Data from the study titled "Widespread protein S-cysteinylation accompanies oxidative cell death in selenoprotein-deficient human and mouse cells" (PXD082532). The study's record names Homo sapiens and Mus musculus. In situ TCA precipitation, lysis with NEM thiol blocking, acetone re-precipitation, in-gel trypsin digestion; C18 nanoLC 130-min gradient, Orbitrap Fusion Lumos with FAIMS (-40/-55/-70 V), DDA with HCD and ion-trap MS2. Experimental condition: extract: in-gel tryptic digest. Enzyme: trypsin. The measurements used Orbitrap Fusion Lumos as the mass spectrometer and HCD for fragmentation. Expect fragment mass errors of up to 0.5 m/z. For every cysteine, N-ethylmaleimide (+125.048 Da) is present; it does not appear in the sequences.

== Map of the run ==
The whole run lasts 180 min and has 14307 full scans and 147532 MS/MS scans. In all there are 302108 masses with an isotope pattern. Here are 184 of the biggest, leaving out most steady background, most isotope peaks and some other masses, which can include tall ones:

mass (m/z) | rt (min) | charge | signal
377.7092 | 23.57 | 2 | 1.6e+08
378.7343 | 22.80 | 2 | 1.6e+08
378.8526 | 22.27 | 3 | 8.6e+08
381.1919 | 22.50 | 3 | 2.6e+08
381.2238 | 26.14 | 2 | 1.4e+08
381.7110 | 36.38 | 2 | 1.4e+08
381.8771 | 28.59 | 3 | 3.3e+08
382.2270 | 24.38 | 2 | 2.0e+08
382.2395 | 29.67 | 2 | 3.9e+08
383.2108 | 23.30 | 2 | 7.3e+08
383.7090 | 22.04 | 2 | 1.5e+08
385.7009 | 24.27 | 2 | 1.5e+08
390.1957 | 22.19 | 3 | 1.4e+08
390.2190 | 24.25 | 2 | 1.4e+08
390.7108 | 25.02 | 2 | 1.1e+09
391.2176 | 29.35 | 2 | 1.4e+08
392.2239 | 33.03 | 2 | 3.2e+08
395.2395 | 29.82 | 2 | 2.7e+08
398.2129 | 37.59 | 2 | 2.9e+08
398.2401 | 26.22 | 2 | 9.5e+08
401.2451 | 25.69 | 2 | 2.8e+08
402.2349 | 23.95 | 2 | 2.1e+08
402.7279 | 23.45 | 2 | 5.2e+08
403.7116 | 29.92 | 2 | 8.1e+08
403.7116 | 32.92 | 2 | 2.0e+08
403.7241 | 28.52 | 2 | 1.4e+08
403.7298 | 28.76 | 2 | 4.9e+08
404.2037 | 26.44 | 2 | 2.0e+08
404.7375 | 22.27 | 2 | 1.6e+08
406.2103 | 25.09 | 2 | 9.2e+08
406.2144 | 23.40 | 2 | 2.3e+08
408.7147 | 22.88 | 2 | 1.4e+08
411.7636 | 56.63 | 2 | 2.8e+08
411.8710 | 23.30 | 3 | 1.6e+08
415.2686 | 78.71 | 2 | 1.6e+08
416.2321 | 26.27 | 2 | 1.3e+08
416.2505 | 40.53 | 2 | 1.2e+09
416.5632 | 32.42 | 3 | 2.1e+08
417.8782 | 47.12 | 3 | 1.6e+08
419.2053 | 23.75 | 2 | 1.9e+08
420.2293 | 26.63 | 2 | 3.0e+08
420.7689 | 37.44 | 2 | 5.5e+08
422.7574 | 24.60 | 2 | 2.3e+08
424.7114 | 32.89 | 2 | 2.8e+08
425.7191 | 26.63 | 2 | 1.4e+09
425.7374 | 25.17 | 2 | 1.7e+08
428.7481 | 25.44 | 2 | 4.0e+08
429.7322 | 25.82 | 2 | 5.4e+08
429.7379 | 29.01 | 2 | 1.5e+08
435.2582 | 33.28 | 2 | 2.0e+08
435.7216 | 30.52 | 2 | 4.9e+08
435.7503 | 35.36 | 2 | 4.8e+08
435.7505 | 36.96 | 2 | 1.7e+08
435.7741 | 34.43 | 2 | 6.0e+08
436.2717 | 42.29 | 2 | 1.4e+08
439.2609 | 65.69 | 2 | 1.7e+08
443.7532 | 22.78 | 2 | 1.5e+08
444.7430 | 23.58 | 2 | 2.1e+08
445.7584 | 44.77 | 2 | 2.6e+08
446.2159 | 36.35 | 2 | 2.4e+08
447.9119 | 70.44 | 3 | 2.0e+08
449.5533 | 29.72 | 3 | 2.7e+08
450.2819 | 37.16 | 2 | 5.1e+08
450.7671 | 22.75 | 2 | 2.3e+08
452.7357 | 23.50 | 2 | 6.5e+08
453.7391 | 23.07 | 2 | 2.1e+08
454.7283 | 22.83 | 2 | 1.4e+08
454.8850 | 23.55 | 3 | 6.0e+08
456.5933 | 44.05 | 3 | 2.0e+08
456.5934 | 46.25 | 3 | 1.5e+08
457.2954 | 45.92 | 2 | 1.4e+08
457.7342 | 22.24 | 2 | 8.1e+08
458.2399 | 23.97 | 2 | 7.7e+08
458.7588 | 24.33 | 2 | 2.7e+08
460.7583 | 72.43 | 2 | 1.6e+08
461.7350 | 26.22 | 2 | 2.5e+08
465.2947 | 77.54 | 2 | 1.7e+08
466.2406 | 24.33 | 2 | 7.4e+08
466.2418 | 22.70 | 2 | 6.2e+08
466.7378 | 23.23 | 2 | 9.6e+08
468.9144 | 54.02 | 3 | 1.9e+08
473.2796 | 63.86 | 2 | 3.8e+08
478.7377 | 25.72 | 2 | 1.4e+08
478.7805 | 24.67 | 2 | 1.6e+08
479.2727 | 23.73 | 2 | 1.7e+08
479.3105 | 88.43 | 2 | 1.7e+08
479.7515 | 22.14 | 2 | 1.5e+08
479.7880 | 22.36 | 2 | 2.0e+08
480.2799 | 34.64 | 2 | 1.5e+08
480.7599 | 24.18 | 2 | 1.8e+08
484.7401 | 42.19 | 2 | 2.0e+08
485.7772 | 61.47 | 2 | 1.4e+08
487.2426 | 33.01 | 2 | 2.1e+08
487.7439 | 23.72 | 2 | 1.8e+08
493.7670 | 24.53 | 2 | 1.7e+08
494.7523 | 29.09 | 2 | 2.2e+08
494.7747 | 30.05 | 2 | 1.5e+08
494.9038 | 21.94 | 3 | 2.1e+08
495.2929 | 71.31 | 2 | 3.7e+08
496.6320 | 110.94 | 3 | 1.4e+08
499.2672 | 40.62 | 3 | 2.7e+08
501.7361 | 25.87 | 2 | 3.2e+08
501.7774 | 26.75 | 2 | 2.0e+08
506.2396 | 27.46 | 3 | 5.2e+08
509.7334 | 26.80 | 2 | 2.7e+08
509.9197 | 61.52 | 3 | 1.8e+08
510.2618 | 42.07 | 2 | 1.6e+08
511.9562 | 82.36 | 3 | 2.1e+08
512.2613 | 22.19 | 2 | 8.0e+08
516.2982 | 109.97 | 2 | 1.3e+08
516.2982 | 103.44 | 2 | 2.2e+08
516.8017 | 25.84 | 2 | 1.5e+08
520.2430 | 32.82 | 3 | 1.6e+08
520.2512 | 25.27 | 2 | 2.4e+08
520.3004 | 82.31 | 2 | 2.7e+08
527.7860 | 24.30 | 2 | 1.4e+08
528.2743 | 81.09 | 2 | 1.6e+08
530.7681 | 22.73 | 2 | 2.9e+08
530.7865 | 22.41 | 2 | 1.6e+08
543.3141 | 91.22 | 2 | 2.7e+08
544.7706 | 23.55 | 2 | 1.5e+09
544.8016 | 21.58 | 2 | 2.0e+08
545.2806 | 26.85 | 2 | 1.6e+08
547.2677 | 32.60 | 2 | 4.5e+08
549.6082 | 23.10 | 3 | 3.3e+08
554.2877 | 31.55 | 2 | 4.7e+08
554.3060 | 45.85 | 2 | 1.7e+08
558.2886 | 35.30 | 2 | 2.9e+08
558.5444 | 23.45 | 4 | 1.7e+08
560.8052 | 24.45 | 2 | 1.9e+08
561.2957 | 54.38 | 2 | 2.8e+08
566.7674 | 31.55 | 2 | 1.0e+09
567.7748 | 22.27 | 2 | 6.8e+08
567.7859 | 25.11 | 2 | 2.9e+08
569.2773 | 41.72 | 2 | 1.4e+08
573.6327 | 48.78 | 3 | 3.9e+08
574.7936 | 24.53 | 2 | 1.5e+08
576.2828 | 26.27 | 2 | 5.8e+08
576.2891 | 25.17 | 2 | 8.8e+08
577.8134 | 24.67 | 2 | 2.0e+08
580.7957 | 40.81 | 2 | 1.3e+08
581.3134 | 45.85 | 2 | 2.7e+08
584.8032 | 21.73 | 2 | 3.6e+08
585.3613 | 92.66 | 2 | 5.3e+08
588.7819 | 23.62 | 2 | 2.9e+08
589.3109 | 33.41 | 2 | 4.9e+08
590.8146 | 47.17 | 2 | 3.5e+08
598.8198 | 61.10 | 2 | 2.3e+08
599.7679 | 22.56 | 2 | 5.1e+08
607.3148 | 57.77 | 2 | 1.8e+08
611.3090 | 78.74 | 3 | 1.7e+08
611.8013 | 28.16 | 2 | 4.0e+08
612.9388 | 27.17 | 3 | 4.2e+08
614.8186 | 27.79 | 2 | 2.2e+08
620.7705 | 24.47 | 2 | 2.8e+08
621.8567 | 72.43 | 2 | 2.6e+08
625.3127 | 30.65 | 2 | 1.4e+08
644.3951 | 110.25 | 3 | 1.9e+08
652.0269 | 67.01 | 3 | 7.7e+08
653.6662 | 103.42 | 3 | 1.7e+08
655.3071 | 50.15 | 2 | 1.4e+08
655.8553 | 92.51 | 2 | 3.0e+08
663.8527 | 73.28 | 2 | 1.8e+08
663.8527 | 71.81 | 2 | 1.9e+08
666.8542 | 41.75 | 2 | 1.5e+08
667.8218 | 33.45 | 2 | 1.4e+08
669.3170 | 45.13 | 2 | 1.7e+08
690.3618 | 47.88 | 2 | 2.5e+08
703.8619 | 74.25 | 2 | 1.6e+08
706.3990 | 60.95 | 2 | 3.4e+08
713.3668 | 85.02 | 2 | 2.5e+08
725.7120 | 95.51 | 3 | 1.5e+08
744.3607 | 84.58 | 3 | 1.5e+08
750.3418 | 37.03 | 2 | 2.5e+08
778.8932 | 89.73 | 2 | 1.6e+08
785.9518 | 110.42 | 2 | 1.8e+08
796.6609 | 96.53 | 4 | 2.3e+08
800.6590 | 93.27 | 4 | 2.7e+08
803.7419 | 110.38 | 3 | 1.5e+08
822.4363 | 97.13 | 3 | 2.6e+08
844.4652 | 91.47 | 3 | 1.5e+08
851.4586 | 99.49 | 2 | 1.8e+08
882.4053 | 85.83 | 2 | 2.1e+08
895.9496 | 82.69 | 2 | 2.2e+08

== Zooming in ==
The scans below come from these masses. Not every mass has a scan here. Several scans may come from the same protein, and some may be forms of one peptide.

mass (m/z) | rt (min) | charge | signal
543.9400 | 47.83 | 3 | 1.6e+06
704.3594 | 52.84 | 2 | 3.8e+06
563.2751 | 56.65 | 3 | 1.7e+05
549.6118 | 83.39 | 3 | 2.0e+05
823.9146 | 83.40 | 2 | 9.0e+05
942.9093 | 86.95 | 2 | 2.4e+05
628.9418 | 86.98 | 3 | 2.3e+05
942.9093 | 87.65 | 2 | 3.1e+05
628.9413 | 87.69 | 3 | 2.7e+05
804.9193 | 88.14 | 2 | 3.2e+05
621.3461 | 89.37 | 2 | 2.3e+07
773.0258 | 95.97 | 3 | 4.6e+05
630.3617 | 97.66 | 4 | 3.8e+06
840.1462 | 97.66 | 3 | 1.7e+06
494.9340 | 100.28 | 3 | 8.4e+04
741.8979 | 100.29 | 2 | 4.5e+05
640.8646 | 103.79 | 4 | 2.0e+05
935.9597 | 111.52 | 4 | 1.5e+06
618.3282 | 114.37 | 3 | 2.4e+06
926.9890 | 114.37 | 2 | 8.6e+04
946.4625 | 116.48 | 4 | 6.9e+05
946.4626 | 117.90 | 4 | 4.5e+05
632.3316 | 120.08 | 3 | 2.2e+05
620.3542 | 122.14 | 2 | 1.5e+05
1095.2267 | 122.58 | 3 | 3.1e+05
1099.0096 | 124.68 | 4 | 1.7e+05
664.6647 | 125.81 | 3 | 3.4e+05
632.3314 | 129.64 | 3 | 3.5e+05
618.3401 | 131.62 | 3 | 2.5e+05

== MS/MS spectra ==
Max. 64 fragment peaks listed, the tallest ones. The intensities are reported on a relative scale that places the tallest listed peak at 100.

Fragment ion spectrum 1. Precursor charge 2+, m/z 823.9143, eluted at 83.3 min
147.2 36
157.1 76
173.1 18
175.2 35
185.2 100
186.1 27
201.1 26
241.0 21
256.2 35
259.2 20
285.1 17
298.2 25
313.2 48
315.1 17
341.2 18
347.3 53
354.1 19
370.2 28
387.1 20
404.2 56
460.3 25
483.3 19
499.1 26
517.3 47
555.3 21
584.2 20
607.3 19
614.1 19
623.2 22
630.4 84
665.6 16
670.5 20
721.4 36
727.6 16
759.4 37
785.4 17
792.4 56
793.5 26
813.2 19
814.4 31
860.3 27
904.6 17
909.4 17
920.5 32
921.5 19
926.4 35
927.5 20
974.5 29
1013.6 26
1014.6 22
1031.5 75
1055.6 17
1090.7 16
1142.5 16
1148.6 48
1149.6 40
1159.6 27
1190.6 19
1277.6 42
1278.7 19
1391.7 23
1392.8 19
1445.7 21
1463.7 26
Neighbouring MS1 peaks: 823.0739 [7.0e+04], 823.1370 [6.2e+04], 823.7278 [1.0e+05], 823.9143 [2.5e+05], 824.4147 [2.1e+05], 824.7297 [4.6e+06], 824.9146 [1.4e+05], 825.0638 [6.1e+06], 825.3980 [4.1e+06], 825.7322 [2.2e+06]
Peak labels: 147.2 (y1) | 347.3 (y3) | 460.3 (y4) | 607.3 (y5) | 721.4 (y6) | 792.4 (y7) | 920.5 (y8) | 1148.6 (y9) | 1277.6 (y10) | 1391.7 (y11) | 185.2 (b2) | 256.2 (b3) | 370.2 (b4) | 499.1 (b5) | 926.4 (b8) | 1445.7 (y12-NH3) | 909.4 (b8-NH3) | 157.1 (a2) | 814.4 (precursor-H2O++) | 793.5 (y7 M+1) | 921.5 (y8 M+1) | 927.5 (b8 M+1) | 1149.6 (y9 M+1) | 1278.7 (y10 M+1) | 1392.8 (y11 M+1)
ID: AIANECQANFISIK - secure

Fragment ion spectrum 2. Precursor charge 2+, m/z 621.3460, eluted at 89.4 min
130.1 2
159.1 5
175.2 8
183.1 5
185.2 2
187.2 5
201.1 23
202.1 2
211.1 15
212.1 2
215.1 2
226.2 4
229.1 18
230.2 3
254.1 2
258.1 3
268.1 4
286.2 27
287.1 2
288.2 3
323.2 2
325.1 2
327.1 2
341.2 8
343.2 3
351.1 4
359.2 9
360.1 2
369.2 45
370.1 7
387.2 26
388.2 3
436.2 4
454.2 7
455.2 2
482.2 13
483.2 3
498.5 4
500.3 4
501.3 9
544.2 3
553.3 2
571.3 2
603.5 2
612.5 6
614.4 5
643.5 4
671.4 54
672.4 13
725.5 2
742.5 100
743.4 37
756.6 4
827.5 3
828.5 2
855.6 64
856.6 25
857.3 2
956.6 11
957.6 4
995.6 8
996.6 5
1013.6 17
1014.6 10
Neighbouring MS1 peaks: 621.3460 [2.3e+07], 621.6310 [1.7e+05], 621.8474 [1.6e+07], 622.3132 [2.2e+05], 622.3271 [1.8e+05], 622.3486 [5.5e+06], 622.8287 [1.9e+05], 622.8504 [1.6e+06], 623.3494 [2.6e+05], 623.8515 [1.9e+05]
Peak labels: 175.2 (y1) | 500.3 (y4) | 855.6 (y7) | 258.1 (b2) | 387.2 (b3) | 501.3 (b4) | 614.4 (b5) | 742.5 (b6) | 482.2 (y4-H2O) | 369.2 (b3-H2O) | 725.5 (b6-NH3) | 359.2 (a3) | 612.5 (precursor-H2O++) | 388.2 (b3 M+1) | 743.4 (b6 M+1) | 856.6 (y7 M+1)
ID: KEENIKDLPR - uncertain

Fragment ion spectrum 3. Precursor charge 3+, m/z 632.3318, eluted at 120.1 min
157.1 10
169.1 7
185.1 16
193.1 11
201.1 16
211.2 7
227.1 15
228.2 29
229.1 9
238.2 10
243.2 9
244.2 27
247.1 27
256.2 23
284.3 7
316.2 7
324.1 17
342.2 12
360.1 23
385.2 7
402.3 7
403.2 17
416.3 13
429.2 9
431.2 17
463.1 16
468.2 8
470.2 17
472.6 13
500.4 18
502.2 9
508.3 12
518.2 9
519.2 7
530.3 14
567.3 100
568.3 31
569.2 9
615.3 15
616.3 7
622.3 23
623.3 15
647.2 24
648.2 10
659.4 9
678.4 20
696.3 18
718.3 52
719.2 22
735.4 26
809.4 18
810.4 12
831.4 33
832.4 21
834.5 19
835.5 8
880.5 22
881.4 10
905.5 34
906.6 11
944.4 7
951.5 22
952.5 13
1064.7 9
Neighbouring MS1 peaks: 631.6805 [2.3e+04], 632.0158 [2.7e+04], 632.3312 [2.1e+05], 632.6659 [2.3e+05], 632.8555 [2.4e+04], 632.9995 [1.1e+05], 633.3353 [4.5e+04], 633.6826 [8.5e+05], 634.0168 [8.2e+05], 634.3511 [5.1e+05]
Peak labels: 244.2 (y2) | 470.2 (y4) | 567.3 (y5) | 284.3 (y5++) | 696.3 (y6) | 809.4 (y7) | 880.5 (y8) | 951.5 (y9) | 1064.7 (y10) | 157.1 (b1) | 256.2 (b2) | 403.2 (b3) | 518.2 (b4) | 647.2 (b5) | 718.3 (b6) | 831.4 (b7) | 944.4 (b8) | 508.3 (b9++) | 227.1 (y2-NH3) | 678.4 (y6-H2O) | 385.2 (b3-H2O) | 228.2 (a2) | 568.3 (y5 M+1) | 648.2 (b5 M+1) | 719.2 (b6 M+1) | 810.4 (y7 M+1) | 832.4 (b7 M+1) | 881.4 (y8 M+1) | 952.5 (y9 M+1)
ID: [Acetyl]-NVFDEAILAALEPPEPK - probable

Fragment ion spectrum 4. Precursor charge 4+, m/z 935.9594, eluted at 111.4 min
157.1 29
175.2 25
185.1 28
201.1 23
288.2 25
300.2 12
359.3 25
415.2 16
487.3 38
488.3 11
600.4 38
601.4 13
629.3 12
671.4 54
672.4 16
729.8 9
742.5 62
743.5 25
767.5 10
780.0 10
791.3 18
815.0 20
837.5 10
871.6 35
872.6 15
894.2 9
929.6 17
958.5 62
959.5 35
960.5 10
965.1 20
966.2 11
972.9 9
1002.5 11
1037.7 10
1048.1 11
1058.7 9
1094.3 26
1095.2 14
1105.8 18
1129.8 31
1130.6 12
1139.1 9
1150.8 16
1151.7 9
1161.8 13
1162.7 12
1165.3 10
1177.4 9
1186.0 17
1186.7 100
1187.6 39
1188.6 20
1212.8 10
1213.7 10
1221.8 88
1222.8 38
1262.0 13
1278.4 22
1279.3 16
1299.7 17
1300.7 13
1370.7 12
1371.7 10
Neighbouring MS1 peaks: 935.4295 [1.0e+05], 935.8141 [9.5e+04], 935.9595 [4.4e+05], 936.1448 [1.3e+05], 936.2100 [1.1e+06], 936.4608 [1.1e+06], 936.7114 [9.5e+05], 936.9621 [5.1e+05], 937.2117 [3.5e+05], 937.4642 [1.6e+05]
Peak labels: 175.2 (y1) | 288.2 (y2) | 359.3 (y3) | 487.3 (y4) | 600.4 (y5) | 671.4 (y6) | 742.5 (y7) | 871.6 (y8) | 958.5 (y9) | 1186.7 (y10) | 1299.7 (y11) | 1370.7 (y12) | 1165.3 (y22++) | 185.1 (b2) | 300.2 (b3) | 415.2 (b4) | 629.3 (b6) | 1094.3 (b21++) | 1150.8 (b22++) | 1186.0 (b23++) | 791.3 (b23+++) | 1221.8 (b24++) | 1278.4 (b25++) | 1048.1 (b30+++) | 1105.8 (y21-H2O++) | 1212.8 (b24-H2O++) | 157.1 (y1-H2O or a2) | 488.3 (y4 M+1) | 601.4 (y5 M+1) | 672.4 (y6 M+1) | 743.5 (y7 M+1) | 872.6 (y8 M+1) | 959.5 (y9 M+1) | 1187.6 (y10 M+1) | 1300.7 (y11 M+1)
ID: LADDVDLEQVANETHGHVGADLAALCSEAALQAIR - secure

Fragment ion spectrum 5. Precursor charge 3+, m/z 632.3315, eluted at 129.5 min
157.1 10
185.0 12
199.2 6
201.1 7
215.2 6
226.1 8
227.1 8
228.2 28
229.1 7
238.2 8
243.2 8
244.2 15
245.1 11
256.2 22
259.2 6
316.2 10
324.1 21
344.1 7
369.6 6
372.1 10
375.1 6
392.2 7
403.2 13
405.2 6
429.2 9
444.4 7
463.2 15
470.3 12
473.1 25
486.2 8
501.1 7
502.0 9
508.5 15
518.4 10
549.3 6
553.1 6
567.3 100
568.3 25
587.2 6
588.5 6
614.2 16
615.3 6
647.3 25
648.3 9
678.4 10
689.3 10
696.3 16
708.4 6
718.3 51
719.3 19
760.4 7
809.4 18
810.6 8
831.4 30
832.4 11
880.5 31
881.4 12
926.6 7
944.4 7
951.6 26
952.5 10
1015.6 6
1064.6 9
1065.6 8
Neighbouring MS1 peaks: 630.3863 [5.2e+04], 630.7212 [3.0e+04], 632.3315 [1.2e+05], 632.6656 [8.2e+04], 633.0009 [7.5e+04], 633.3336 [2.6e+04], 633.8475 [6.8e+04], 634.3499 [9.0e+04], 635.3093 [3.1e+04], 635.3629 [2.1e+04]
Same precursor as scan 3, but 9 min later. Recurring here: that scan's y2, y4, y5, y6, y7, y8, y9 and y10.
Peak labels: 244.2 (y2) | 470.3 (y4) | 567.3 (y5) | 696.3 (y6) | 809.4 (y7) | 405.2 (y7++) | 880.5 (y8) | 951.6 (y9) | 1064.6 (y10) | 689.3 (y13++) | 157.1 (b1) | 256.2 (b2) | 403.2 (b3) | 647.3 (b5) | 718.3 (b6) | 831.4 (b7) | 944.4 (b8) | 473.1 (b8++) | 1015.6 (b9) | 508.5 (b9++) | 226.1 (y2-H2O) | 549.3 (y5-H2O) | 678.4 (y6-H2O) | 238.2 (b2-H2O) | 228.2 (a2) | 375.1 (a3) | 568.3 (y5 M+1) | 648.3 (b5 M+1) | 719.3 (b6 M+1) | 810.6 (y7 M+1) | 832.4 (b7 M+1) | 881.4 (y8 M+1) | 952.5 (y9 M+1)
ID: [Acetyl]-NVFDEAILAALEPPEPK - probable

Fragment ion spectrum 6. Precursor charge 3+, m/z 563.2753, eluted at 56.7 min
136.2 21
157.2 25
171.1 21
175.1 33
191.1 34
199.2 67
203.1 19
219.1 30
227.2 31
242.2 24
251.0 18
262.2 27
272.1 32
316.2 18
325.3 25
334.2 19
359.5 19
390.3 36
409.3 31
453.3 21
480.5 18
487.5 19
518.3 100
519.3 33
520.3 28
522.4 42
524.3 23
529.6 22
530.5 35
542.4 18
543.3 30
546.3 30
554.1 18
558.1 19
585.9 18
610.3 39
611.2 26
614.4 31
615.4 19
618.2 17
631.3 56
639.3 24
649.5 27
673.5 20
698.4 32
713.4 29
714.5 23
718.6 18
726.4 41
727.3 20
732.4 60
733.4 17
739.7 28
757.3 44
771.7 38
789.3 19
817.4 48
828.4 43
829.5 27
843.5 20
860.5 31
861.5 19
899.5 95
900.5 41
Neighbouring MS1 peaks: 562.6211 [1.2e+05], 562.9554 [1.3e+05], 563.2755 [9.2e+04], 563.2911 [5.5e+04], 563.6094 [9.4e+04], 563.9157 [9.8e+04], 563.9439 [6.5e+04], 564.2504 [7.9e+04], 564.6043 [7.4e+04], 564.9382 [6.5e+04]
Peak labels: 175.1 (y1) | 262.2 (y2) | 390.3 (y3) | 518.3 (y4) | 631.3 (y5) | 732.4 (y6) | 860.5 (y7) | 171.1 (b1) | 334.2 (b2) | 610.3 (b4) | 757.3 (b5) | 828.4 (b6) | 529.6 (b8++) | 585.9 (b9++) | 157.2 (y1-H2O) | 843.5 (y7-NH3) | 316.2 (b2-H2O or y5++) | 136.2 (immonium Y) | 519.3 (y4 M+1) | 733.4 (y6 M+1) | 829.5 (b6 M+1) | 861.5 (y7 M+1)
ID: [Acetyl]-KYEM[Oxidation]FAQTLQQSR - probable

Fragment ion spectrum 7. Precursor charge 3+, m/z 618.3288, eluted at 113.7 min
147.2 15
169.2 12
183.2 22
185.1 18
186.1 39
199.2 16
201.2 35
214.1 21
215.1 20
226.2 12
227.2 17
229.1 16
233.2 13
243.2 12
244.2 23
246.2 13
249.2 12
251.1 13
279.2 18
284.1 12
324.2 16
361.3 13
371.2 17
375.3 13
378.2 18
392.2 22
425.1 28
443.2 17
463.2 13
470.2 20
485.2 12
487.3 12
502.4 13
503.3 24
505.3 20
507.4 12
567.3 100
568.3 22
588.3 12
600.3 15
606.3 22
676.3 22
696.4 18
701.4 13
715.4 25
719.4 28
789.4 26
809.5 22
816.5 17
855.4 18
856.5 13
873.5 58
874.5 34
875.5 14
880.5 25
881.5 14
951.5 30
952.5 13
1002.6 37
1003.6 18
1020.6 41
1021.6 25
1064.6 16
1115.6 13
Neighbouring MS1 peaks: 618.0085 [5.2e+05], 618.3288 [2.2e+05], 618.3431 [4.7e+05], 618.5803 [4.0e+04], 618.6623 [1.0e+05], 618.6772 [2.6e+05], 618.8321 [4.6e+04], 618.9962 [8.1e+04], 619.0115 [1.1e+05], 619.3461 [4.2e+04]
Relative to scan 5, this peptide measures about 42.01 Da lighter. Recurring here: that scan's y2, y4, y5, y6, y7, y8, y9 and y10. Shifted by that mass, divided by the ion's charge: scan 5's b2 to 214.1, b3 to 361.3, b6 to 676.3, b7 to 789.4, b9++ to 487.3.
Peak labels: 147.2 (y1) | 244.2 (y2) | 470.2 (y4) | 567.3 (y5) | 284.1 (y5++) | 696.4 (y6) | 809.5 (y7) | 880.5 (y8) | 951.5 (y9) | 1064.6 (y10) | 214.1 (b2) | 361.3 (b3) | 676.3 (b6) | 789.4 (b7) | 487.3 (b9++) | 226.2 (y2-H2O) | 227.2 (y2-NH3) | 186.1 (a2) | 568.3 (y5 M+1) | 881.5 (y8 M+1) | 952.5 (y9 M+1)
ID: NVFDEAILAALEPPEPK - secure

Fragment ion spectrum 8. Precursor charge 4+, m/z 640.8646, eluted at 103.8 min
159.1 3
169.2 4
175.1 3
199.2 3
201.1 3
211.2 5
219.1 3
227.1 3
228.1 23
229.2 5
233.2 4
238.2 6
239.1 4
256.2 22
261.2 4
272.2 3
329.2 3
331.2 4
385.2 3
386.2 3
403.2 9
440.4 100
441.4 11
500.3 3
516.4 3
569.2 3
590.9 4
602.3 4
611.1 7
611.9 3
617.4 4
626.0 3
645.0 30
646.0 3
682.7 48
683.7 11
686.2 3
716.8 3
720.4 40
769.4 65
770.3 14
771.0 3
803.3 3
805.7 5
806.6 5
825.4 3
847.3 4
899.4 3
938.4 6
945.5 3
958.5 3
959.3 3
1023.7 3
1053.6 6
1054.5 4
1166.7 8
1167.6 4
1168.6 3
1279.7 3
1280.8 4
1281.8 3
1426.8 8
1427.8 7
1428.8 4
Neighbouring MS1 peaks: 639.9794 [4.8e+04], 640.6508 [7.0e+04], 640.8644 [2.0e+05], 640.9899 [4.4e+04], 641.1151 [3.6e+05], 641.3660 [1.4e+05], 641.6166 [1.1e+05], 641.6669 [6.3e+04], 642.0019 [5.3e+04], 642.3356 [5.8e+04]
Peak labels: 175.1 (y1) | 329.2 (y3) | 440.4 (y8++) | 611.1 (y11++) | 645.0 (y18+++) | 682.7 (y19+++) | 720.4 (y20+++) | 769.4 (y21+++) | 256.2 (b2) | 403.2 (b3) | 516.4 (b4) | 238.2 (b2-H2O) | 385.2 (b3-H2O) | 228.1 (a2)
ID: [Acetyl]-NVFIIGATNRPDIIDPAILRPGR - uncertain

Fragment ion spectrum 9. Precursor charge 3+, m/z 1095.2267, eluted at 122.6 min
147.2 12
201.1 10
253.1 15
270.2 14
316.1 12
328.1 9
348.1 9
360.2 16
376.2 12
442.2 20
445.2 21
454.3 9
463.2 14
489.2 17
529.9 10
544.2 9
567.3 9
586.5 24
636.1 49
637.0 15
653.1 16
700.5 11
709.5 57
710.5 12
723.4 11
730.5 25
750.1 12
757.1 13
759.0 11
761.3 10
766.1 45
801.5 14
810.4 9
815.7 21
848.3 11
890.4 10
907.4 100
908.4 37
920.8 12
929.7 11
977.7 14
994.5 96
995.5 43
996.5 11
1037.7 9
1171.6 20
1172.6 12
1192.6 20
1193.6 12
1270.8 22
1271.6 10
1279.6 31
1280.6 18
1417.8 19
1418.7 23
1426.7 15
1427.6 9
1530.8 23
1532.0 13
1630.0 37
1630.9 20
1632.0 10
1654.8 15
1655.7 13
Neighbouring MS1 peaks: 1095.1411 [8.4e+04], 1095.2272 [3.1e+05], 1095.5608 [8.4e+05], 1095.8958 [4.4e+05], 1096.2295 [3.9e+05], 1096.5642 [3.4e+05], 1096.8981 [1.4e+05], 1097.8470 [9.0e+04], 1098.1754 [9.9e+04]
Peak labels: 147.2 (y1) | 360.2 (y3) | 489.2 (y4) | 723.4 (y6) | 810.4 (y7) | 907.4 (y8) | 454.3 (y8++) | 994.5 (y9) | 1192.6 (y11) | 1279.6 (y12) | 1426.7 (y13) | 1654.8 (y14) | 270.2 (b2) | 567.3 (b5) | 730.5 (b6) | 1171.6 (b10) | 586.5 (b10++) | 1270.8 (b11) | 636.1 (b11++) | 1417.8 (b12) | 709.5 (b12++) | 1530.8 (b13) | 766.1 (b13++) | 1630.0 (b14) | 815.7 (b14++) | 929.7 (b15++) | 890.4 (y8-NH3) | 253.1 (b2-NH3) | 463.2 (b4-NH3) | 1037.7 (b17-H2O++) | 908.4 (y8 M+1) | 995.5 (y9 M+1) | 1172.6 (b10 M+1) | 1193.6 (y11 M+1) | 1271.6 (b11 M+1) | 1280.6 (y12 M+1) | 1427.6 (y13 M+1) | 1532.0 (b13 M+1) | 1630.9 (b14 M+1) | 1655.7 (y14 M+1)
ID: LRPLSYPQTDVFLVCFSVVSPSSFENVK - secure

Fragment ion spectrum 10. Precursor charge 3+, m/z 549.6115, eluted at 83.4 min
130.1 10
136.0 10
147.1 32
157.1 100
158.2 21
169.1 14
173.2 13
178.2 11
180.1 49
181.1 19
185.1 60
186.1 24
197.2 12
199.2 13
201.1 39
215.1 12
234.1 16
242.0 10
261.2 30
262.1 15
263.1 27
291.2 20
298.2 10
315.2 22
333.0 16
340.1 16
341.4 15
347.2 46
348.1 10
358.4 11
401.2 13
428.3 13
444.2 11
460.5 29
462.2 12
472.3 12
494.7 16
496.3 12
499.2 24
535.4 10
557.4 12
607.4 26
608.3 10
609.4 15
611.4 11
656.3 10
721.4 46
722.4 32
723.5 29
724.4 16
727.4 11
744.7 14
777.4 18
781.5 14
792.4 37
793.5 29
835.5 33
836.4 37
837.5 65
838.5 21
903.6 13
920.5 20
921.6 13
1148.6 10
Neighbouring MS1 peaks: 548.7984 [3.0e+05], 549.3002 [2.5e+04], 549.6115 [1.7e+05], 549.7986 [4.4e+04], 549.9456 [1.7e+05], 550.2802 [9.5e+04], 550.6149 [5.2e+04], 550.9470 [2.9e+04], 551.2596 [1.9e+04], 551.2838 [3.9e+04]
The same neutral mass as scan 1, at another charge and at about the same time. Recurring here: scan 1's b5, y1, y3, y5, y6, y7, y8 and y9.
Peak labels: 147.1 (y1) | 347.2 (y3) | 607.4 (y5) | 721.4 (y6) | 792.4 (y7) | 920.5 (y8) | 1148.6 (y9) | 185.1 (b2) | 499.2 (b5) | 727.4 (b6) | 428.3 (b7++) | 130.1 (y1-NH3) | 157.1 (a2) | 608.3 (y5 M+1) | 921.6 (y8 M+1)
ID: AIANECQANFISIK - secure

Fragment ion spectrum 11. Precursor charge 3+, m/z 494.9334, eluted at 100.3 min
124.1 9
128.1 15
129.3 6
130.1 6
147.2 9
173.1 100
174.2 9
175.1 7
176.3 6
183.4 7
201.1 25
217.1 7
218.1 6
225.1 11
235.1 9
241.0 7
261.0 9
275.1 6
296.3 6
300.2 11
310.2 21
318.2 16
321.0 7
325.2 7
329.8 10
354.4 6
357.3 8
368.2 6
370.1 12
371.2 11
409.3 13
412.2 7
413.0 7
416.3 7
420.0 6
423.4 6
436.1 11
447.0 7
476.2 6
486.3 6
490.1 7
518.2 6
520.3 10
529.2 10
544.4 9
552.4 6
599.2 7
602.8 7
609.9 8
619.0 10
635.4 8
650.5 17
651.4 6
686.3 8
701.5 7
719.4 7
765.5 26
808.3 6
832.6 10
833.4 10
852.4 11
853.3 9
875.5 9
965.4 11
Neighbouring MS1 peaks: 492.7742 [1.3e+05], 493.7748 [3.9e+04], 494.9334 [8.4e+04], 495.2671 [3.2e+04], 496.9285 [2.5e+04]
Peak labels: 147.2 (y1) | 310.2 (y2) | 409.3 (y3) | 650.5 (y5) | 765.5 (y6) | 852.4 (y7) | 965.4 (y8) | 201.1 (b2) | 518.2 (b5) | 833.4 (b8) | 130.1 (y1-NH3) | 520.3 (y4-NH3) | 296.3 (b3-H2O) | 173.1 (a2) | 651.4 (y5 M+1)
ID: SLLGM[Oxidation]LSDLQVYK - secure

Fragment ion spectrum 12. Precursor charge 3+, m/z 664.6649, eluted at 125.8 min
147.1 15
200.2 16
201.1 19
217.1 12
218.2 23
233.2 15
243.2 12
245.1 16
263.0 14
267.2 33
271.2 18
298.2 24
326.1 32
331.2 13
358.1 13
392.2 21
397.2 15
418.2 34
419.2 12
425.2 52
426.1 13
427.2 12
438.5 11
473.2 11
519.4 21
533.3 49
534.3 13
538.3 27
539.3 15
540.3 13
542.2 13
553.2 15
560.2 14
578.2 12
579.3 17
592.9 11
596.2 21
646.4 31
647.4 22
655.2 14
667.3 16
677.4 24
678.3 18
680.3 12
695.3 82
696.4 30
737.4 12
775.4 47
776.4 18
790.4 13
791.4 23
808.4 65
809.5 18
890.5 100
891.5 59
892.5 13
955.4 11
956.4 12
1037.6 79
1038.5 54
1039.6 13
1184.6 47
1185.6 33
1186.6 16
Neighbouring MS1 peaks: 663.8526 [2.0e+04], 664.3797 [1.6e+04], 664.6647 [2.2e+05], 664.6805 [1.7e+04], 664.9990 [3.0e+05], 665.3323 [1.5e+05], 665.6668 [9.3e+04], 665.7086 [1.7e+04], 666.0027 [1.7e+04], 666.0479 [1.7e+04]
Peak labels: 147.1 (y1) | 218.2 (y2) | 331.2 (y3) | 418.2 (y4) | 533.3 (y5) | 267.2 (y5++) | 646.4 (y6) | 775.4 (y7) | 890.5 (y8) | 1037.6 (y9) | 519.4 (y9++) | 1184.6 (y10) | 592.9 (y10++) | 200.2 (b2) | 271.2 (b3) | 596.2 (b5) | 695.3 (b6) | 808.4 (b7) | 955.4 (b8) | 578.2 (b5-H2O) | 579.3 (b5-NH3) | 677.4 (b6-H2O) | 790.4 (b7-H2O) | 791.4 (b7-NH3) | 243.2 (a3) | 667.3 (a6) | 419.2 (y4 M+1) | 534.3 (y5 M+1) | 696.4 (b6 M+1) | 776.4 (y7 M+1) | 809.5 (b7 M+1) | 891.5 (y8 M+1) | 1038.5 (y9 M+1) | 1185.6 (y10 M+1)
ID: QAAPCVLFFDELDSIAK - secure

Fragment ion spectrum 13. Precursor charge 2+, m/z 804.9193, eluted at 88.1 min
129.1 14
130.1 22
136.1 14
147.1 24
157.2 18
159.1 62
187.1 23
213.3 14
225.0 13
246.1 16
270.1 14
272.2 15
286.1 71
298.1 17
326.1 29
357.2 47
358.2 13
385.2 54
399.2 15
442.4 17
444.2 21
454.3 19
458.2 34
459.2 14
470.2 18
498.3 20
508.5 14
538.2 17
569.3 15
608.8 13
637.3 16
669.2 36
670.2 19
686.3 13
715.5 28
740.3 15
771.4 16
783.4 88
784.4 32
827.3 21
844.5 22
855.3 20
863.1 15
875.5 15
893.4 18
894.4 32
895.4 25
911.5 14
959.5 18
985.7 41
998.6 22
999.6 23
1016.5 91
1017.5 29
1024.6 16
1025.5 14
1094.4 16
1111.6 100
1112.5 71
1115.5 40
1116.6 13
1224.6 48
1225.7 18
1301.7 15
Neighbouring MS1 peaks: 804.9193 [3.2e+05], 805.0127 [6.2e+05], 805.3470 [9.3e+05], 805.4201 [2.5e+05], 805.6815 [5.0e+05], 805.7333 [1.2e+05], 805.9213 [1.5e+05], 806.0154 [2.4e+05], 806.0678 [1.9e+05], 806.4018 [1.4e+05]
Peak labels: 147.1 (y1) | 246.1 (y2) | 458.2 (y4) | 686.3 (y5) | 783.4 (y6) | 911.5 (y7) | 1024.6 (y8) | 1111.6 (y9) | 1224.6 (y10) | 286.1 (b3) | 385.2 (b4) | 498.3 (b5) | 129.1 (y1-H2O) | 130.1 (y1-NH3) | 893.4 (y7-H2O) | 470.2 (a5) | 459.2 (y4 M+1) | 784.4 (y6 M+1) | 1112.5 (y9 M+1) | 1225.7 (y10 M+1)
ID: LGDVISIQPCPDVK - secure

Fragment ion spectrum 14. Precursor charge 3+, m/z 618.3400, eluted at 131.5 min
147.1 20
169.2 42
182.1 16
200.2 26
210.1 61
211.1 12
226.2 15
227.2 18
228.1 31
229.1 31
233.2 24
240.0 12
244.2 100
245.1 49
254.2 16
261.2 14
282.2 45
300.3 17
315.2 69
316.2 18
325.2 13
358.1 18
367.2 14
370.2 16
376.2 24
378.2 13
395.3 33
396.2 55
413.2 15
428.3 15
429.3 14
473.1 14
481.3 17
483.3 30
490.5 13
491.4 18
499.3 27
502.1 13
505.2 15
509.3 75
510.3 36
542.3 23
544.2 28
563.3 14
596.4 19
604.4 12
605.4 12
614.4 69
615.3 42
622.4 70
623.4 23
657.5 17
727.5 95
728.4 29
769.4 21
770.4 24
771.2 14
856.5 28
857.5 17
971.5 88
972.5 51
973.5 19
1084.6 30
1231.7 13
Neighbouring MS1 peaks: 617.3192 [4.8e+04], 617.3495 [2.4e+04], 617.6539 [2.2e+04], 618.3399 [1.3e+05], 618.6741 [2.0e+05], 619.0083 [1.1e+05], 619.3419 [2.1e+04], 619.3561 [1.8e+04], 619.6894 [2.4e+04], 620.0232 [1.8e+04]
Peak labels: 147.1 (y1) | 244.2 (y2) | 315.2 (y3) | 428.3 (y4) | 499.3 (y5) | 614.4 (y6) | 727.5 (y7) | 856.5 (y8) | 971.5 (y9) | 1084.6 (y10) | 1231.7 (y11) | 228.1 (b2) | 325.2 (b3) | 396.2 (b4) | 509.3 (b5) | 622.4 (b6) | 769.4 (b7) | 226.2 (y2-H2O) | 227.2 (y2-NH3) | 596.4 (y6-H2O) | 210.1 (b2-H2O) | 378.2 (b4-H2O) | 604.4 (b6-H2O) | 605.4 (b6-NH3) | 200.2 (a2) | 481.3 (y5-H2O or a5) | 623.4 (b6 M+1) | 728.4 (y7 M+1) | 857.5 (y8 M+1) | 972.5 (y9 M+1)
ID: [Acetyl]-NAPAIIFIDELDAIAPK - favoured

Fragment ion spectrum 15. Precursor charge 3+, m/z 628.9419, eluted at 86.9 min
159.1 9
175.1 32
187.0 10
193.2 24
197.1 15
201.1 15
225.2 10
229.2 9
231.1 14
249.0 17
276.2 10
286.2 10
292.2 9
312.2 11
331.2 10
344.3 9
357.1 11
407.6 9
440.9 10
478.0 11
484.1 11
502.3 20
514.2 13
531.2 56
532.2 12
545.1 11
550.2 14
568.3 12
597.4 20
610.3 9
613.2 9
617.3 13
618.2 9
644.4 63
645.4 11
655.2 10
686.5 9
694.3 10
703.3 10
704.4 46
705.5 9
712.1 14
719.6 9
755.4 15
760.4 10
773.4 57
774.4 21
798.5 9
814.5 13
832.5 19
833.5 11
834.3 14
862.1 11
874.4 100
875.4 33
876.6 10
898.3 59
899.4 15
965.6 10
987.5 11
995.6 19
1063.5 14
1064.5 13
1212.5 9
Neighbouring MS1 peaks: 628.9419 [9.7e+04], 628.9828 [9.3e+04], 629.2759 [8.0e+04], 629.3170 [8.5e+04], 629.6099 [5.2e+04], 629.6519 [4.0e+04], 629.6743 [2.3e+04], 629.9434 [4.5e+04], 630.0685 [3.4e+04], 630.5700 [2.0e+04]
Peak labels: 175.1 (y1) | 531.2 (y3) | 644.4 (y4) | 773.4 (y5) | 874.4 (y6) | 987.5 (y7) | 249.0 (b2) | 568.3 (b5) | 655.2 (b6) | 898.3 (b9) | 514.2 (y3-NH3) | 231.1 (b2-H2O) | 550.2 (b5-H2O) | 694.3 (b7-H2O) | 532.2 (y3 M+1) | 645.4 (y4 M+1) | 774.4 (y5 M+1) | 875.4 (y6 M+1) | 899.4 (b9 M+1)
ID: M[Oxidation]TN[Deamidated]GFSGADLTEICQR - probable

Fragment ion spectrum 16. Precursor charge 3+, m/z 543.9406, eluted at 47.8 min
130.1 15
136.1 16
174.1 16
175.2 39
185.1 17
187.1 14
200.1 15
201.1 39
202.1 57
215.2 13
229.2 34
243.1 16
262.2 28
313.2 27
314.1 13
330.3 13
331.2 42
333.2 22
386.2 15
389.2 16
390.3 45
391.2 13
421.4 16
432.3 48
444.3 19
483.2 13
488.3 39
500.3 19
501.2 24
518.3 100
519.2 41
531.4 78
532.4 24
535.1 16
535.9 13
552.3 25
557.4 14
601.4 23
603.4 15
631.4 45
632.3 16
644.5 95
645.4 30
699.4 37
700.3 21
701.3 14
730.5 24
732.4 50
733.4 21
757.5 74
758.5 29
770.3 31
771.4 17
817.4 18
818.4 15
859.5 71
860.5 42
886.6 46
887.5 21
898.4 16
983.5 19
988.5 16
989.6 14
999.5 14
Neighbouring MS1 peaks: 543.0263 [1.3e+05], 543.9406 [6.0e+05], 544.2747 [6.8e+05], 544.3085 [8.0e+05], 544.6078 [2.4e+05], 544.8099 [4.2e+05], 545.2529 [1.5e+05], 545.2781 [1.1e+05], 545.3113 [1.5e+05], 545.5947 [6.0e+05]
Against scan 6, the neutral mass is about 58.00 Da lighter. Shared peaks include that scan's y1, y2, y3, y4, y5 and y6. Shifted by that mass: that scan's b4 to 552.3, b5 to 699.4, b6 to 770.3.
Peak labels: 175.2 (y1) | 262.2 (y2) | 390.3 (y3) | 518.3 (y4) | 631.4 (y5) | 732.4 (y6) | 421.4 (b3) | 552.3 (b4) | 699.4 (b5) | 770.3 (b6) | 898.4 (b7) | 999.5 (b8) | 500.3 (b8++ or y4-H2O) | 136.1 (immonium Y) | 391.2 (y3 M+1) | 519.2 (y4 M+1) | 632.3 (y5 M+1) | 700.3 (b5 M+1) | 733.4 (y6 M+1) | 771.4 (b6 M+1)
ID: KYEMFAQTLQQSR - secure

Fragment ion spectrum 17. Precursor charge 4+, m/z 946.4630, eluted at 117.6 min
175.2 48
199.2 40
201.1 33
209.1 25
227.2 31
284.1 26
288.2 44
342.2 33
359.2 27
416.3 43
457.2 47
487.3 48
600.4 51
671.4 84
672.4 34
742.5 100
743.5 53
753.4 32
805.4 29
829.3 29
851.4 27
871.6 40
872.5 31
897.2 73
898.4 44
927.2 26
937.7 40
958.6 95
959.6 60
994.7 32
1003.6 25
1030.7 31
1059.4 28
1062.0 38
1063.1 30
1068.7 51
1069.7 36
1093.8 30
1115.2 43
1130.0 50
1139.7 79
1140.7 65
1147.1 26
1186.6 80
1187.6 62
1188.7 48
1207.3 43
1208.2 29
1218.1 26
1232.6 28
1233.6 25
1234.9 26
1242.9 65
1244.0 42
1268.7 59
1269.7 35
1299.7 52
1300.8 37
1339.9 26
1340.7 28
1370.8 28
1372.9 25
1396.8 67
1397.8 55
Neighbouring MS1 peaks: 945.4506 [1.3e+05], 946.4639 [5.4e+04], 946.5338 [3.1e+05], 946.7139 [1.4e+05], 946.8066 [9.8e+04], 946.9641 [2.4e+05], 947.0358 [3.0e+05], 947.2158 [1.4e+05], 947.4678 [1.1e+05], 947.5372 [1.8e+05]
Compared with scan 4, this peptide measures about 42.01 Da heavier. Shared peaks include scan 4's y4, y5, y7, y8, y9, y10, y11 and y12. Moved by the same mass, divided by the ion's charge: scan 4's b2 to 227.2, b3 to 342.2, b4 to 457.2, b23++ to 1207.3, b23+++ to 805.4.
Peak labels: 175.2 (y1) | 288.2 (y2) | 359.2 (y3) | 487.3 (y4) | 600.4 (y5) | 742.5 (y7) | 871.6 (y8) | 958.6 (y9) | 1186.6 (y10) | 1299.7 (y11) | 1370.8 (y12) | 227.2 (b2) | 342.2 (b3) | 457.2 (b4) | 1207.3 (b23++) | 805.4 (b23+++) | 1242.9 (b24++) | 1062.0 (b30+++) | 209.1 (b2-H2O) | 199.2 (a2) | 671.4 (y6 or b6) | 743.5 (y7 M+1) | 959.6 (y9 M+1) | 1187.6 (y10 M+1) | 1300.8 (y11 M+1)
ID: [Acetyl]-LADDVDLEQVANETHGHVGADLAALCSEAALQAIR - probable

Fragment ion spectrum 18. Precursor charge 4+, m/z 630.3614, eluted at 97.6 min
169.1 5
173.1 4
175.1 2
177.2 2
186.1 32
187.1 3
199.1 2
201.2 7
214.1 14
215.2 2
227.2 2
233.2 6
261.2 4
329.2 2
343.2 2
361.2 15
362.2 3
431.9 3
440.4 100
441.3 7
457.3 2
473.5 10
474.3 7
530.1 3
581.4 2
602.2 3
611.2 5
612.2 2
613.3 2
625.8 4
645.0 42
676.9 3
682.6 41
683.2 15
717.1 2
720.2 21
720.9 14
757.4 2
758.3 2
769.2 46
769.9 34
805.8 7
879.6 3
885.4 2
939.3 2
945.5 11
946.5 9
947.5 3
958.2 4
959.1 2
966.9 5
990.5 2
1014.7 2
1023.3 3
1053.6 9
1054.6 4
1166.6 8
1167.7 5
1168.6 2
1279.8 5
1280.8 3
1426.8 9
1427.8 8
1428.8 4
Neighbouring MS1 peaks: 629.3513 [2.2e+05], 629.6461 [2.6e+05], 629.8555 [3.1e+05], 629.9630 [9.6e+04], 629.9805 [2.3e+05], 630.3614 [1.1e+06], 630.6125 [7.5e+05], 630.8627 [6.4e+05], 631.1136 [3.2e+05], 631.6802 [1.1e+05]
Peak labels: 175.1 (y1) | 329.2 (y3) | 879.6 (y8) | 440.4 (y8++) | 611.2 (y11++) | 717.1 (y13++) | 966.9 (y18++) | 645.0 (y18+++) | 1023.3 (y19++) | 682.6 (y19+++) | 720.2 (y20+++) | 769.2 (y21+++) | 214.1 (b2) | 361.2 (b3) | 1166.6 (b11-NH3) | 186.1 (a2) | 362.2 (b3 M+1) | 1167.7 (b11-NH3 M+1)
ID: NVFIIGATNRPDIIDPAILRPGR - secure

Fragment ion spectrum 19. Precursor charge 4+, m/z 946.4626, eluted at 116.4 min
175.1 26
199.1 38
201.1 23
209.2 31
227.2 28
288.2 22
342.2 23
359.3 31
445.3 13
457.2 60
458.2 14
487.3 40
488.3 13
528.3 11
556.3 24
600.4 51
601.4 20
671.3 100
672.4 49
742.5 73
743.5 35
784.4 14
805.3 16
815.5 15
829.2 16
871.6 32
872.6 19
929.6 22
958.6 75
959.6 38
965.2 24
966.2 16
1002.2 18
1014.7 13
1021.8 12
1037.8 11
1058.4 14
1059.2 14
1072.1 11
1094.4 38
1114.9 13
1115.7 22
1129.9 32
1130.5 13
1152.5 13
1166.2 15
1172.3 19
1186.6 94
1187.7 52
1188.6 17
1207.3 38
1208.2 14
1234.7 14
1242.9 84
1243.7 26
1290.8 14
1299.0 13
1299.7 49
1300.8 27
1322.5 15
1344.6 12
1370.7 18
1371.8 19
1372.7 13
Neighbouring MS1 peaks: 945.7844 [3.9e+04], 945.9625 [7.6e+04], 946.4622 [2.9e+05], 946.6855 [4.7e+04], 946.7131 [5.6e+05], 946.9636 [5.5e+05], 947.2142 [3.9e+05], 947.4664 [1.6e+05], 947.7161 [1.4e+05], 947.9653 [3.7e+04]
The same precursor as scan 17. Shared peaks include scan 17's y4, y5, y7, y8, y9, y10, y11 and y12.
Peak labels: 175.1 (y1) | 288.2 (y2) | 359.3 (y3) | 487.3 (y4) | 600.4 (y5) | 742.5 (y7) | 871.6 (y8) | 958.6 (y9) | 1186.6 (y10) | 1299.7 (y11) | 1370.7 (y12) | 1322.5 (y25++) | 1371.8 (y26++) | 227.2 (b2) | 457.2 (b4) | 556.3 (b5) | 784.4 (b7) | 1207.3 (b23++) | 805.3 (b23+++) | 1242.9 (b24++) | 1014.7 (b28+++) | 1166.2 (b33+++) | 199.1 (a2) | 528.3 (a5) | 342.2 (b3 or y3-NH3) | 671.3 (b6 or y6) | 1114.9 (y21++ or b21++) | 458.2 (b4 M+1) | 488.3 (y4 M+1) | 601.4 (y5 M+1) | 743.5 (y7 M+1) | 872.6 (y8 M+1) | 959.6 (y9 M+1) | 1187.7 (y10 M+1) | 1300.8 (y11 M+1)
ID: [Acetyl]-LADDVDLEQVANETHGHVGADLAALCSEAALQAIR - probable

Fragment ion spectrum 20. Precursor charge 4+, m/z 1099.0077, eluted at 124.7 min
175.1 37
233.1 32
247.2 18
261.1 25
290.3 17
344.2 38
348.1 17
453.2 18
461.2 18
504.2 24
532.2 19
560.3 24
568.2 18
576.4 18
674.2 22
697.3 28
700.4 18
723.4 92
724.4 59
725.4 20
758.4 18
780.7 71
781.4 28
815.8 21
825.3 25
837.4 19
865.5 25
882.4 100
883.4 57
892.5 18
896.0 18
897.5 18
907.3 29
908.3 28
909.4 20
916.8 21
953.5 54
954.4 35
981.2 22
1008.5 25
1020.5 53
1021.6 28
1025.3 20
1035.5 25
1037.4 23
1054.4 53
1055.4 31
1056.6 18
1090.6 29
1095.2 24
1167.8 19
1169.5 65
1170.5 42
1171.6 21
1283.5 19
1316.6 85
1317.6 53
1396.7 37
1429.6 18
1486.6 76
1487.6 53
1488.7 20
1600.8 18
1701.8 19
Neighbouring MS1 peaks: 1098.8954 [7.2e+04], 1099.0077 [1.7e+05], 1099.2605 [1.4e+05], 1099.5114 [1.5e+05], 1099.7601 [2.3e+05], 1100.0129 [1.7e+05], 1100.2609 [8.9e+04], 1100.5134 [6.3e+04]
Peak labels: 175.1 (y1) | 290.3 (y2) | 453.2 (y3) | 568.2 (y4) | 697.3 (y5) | 825.3 (y6) | 882.4 (y7) | 953.5 (y8) | 1054.4 (y9) | 1169.5 (y10) | 1316.6 (y11) | 1429.6 (y12) | 1486.6 (y13) | 981.2 (y17++) | 461.2 (b4) | 723.4 (b6) | 1020.5 (b9) | 1396.7 (b12) | 1037.4 (y9-NH3) | 883.4 (y7 M+1) | 954.4 (y8 M+1) | 1021.6 (b9 M+1) | 1055.4 (y9 M+1) | 1170.5 (y10 M+1) | 1317.6 (y11 M+1) | 1487.6 (y13 M+1)
ID: FPSEYVPTVFDNYAVTVM[Oxidation]IGGEPYTLGLFDTAGQEDYDR - secure

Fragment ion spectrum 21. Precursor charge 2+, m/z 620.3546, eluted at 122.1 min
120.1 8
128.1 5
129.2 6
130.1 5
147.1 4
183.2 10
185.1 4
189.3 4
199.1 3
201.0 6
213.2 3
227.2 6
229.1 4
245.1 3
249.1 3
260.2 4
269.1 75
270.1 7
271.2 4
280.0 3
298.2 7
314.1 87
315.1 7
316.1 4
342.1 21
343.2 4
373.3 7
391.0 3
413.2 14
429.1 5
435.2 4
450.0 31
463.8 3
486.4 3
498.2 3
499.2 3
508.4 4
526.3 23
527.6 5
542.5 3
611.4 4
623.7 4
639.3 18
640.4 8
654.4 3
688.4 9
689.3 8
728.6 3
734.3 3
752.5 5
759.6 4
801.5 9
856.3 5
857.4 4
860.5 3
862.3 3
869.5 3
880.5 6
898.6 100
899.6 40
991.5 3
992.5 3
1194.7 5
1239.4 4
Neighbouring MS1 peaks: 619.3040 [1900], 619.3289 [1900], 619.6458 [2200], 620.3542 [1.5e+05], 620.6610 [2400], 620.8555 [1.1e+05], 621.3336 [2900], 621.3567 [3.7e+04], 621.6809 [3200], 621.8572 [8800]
Peak labels: 147.1 (y1) | 260.2 (y2) | 373.3 (y3) | 486.4 (y4) | 688.4 (y6) | 801.5 (y7) | 898.6 (y8) | 450.0 (y8++) | 342.1 (b2) | 639.3 (b5) | 129.2 (y1-H2O) | 880.5 (y8-H2O) | 201.0 (a1) | 314.1 (a2) | 640.4 (b5 M+1) | 899.6 (y8 M+1)
ID: CIPISDLILK - secure

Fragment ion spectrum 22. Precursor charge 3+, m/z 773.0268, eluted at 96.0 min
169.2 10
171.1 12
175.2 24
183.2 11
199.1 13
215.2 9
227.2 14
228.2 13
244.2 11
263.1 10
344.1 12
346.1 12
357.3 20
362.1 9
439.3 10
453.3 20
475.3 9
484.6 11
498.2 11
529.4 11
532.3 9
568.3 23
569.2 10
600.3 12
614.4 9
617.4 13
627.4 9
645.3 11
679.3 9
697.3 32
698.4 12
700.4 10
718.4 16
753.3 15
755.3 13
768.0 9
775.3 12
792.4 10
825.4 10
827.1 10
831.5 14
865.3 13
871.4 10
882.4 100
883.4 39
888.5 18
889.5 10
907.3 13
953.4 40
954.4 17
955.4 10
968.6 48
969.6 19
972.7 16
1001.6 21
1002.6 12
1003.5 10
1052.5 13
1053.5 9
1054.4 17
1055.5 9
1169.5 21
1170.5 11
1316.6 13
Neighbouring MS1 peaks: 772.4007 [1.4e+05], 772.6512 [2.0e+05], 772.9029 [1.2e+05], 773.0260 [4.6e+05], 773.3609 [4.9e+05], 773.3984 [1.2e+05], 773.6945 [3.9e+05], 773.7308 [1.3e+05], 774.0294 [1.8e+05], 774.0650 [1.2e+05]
Against scan 20, this peptide measures about 2075.94 Da lighter. Shared peaks include that scan's y4, y5, y6, y7, y8, y9, y10 and y11.
Peak labels: 175.2 (y1) | 453.3 (y3) | 227.2 (y3++) | 568.3 (y4) | 697.3 (y5) | 825.4 (y6) | 882.4 (y7) | 953.4 (y8) | 1054.4 (y9) | 1169.5 (y10) | 1316.6 (y11) | 171.1 (b2) | 357.3 (b4) | 617.4 (b6) | 718.4 (b7) | 831.5 (b8) | 888.5 (b9) | 1001.6 (b10) | 679.3 (y5-H2O) | 865.3 (y7-NH3) | 700.4 (b7-H2O) | 569.2 (y4 M+1) | 698.4 (y5 M+1) | 883.4 (y7 M+1) | 889.5 (b9 M+1) | 954.4 (y8 M+1) | 1002.6 (b10 M+1) | 1055.5 (y9 M+1) | 1170.5 (y10 M+1)
ID: IGGEPYTLGLFDTAGQEDYDR - secure

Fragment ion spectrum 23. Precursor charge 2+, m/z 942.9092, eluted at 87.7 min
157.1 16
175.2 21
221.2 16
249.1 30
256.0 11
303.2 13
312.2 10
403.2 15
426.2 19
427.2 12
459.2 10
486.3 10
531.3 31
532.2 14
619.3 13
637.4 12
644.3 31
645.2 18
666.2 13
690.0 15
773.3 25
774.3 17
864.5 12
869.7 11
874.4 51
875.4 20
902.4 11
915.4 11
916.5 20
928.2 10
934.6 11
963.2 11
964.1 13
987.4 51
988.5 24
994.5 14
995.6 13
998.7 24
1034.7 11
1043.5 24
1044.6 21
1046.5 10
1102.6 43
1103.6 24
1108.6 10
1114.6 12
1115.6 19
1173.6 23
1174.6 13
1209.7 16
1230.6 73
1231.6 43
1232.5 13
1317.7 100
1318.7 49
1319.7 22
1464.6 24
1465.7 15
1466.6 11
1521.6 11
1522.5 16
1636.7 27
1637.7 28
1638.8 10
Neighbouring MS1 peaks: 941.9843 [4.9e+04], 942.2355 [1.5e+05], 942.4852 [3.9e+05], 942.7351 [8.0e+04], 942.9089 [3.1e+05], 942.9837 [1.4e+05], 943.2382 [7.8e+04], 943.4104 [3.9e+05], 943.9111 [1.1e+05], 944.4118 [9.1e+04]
The same neutral mass as scan 15, in a different charge state. Recurring here: that scan's b2, y1, y3, y4, y5, y6 and y7.
Peak labels: 175.2 (y1) | 303.2 (y2) | 531.3 (y3) | 644.3 (y4) | 773.3 (y5) | 874.4 (y6) | 987.4 (y7) | 1102.6 (y8) | 1173.6 (y9) | 1230.6 (y10) | 1317.7 (y11) | 1464.6 (y12) | 1521.6 (y13) | 1636.7 (y14) | 249.1 (b2) | 157.1 (y1-H2O) | 403.2 (b4-H2O) | 994.5 (b10-NH3) | 221.2 (a2) | 532.2 (y3 M+1) | 875.4 (y6 M+1) | 988.5 (y7 M+1) | 1103.6 (y8 M+1) | 1174.6 (y9 M+1) | 1231.6 (y10 M+1) | 1318.7 (y11 M+1) | 1465.7 (y12 M+1) | 1637.7 (y14 M+1)
ID: M[Oxidation]TN[Deamidated]GFSGADLTEICQR - probable

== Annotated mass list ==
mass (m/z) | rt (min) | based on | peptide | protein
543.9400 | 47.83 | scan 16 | KYEMFAQTLQQSR | VCP
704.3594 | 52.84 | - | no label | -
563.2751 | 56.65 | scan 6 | [Acetyl]-KYEM[Oxidation]FAQTLQQSR | VCP
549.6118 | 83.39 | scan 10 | AIANECQANFISIK | VCP
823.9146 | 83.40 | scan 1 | AIANECQANFISIK | VCP
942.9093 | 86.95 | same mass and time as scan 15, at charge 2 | M[Oxidation]TN[Deamidated]GFSGADLTEICQR | VCP
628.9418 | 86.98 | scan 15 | M[Oxidation]TN[Deamidated]GFSGADLTEICQR | VCP
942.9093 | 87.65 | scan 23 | M[Oxidation]TN[Deamidated]GFSGADLTEICQR | VCP
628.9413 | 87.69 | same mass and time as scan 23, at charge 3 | M[Oxidation]TN[Deamidated]GFSGADLTEICQR | VCP
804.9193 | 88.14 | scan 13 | LGDVISIQPCPDVK | VCP
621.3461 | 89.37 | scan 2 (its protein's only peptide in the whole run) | KEENIKDLPR (uncertain) | TBC1D8B, if the peptide is right (rests on one peptide)
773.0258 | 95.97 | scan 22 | IGGEPYTLGLFDTAGQEDYDR | CDC42
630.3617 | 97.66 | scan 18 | NVFIIGATNRPDIIDPAILRPGR | VCP
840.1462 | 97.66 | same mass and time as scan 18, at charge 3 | NVFIIGATNRPDIIDPAILRPGR | VCP
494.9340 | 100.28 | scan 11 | SLLGM[Oxidation]LSDLQVYK | CUL4A
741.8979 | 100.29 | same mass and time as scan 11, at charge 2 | SLLGM[Oxidation]LSDLQVYK | CUL4A
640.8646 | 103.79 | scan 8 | [Acetyl]-NVFIIGATNRPDIIDPAILRPGR (uncertain) | VCP, if the peptide is right
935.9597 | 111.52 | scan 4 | LADDVDLEQVANETHGHVGADLAALCSEAALQAIR | VCP
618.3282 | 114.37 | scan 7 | NVFDEAILAALEPPEPK | CDC42
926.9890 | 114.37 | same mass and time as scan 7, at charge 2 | NVFDEAILAALEPPEPK | CDC42
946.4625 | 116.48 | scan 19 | [Acetyl]-LADDVDLEQVANETHGHVGADLAALCSEAALQAIR | VCP
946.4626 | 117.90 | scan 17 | [Acetyl]-LADDVDLEQVANETHGHVGADLAALCSEAALQAIR | VCP
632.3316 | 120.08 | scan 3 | [Acetyl]-NVFDEAILAALEPPEPK | CDC42
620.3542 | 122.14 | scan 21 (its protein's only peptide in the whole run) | CIPISDLILK | SLC49A4 (rests on one peptide)
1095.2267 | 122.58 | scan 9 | LRPLSYPQTDVFLVCFSVVSPSSFENVK | CDC42
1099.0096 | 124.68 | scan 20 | FPSEYVPTVFDNYAVTVM[Oxidation]IGGEPYTLGLFDTAGQEDYDR | CDC42
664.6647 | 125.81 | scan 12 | QAAPCVLFFDELDSIAK | VCP
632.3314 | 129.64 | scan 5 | [Acetyl]-NVFDEAILAALEPPEPK | CDC42
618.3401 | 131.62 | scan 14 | [Acetyl]-NAPAIIFIDELDAIAPK (uncertain) | VCP, if the peptide is right

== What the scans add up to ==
- Scans 1, 4, 6, 10, 12, 13, 15, 16, 17, 18, 19 and 23: 7 peptides of Transitional endoplasmic reticulum ATPase (VCP, P55072, Homo sapiens). These scans cover residues 96-109, 390-424, 530-543, 568-584, 616-638, 678-693 and 754-766 of its 806 residues. Scans 8 and 14 may belong here too.
- Scans 3, 5, 7, 9, 20 and 22: 4 peptides of Cell division control protein 42 homolog (CDC42, P60953, Homo sapiens). These scans cover residues 28-94 and 167-183 of its 191 residues.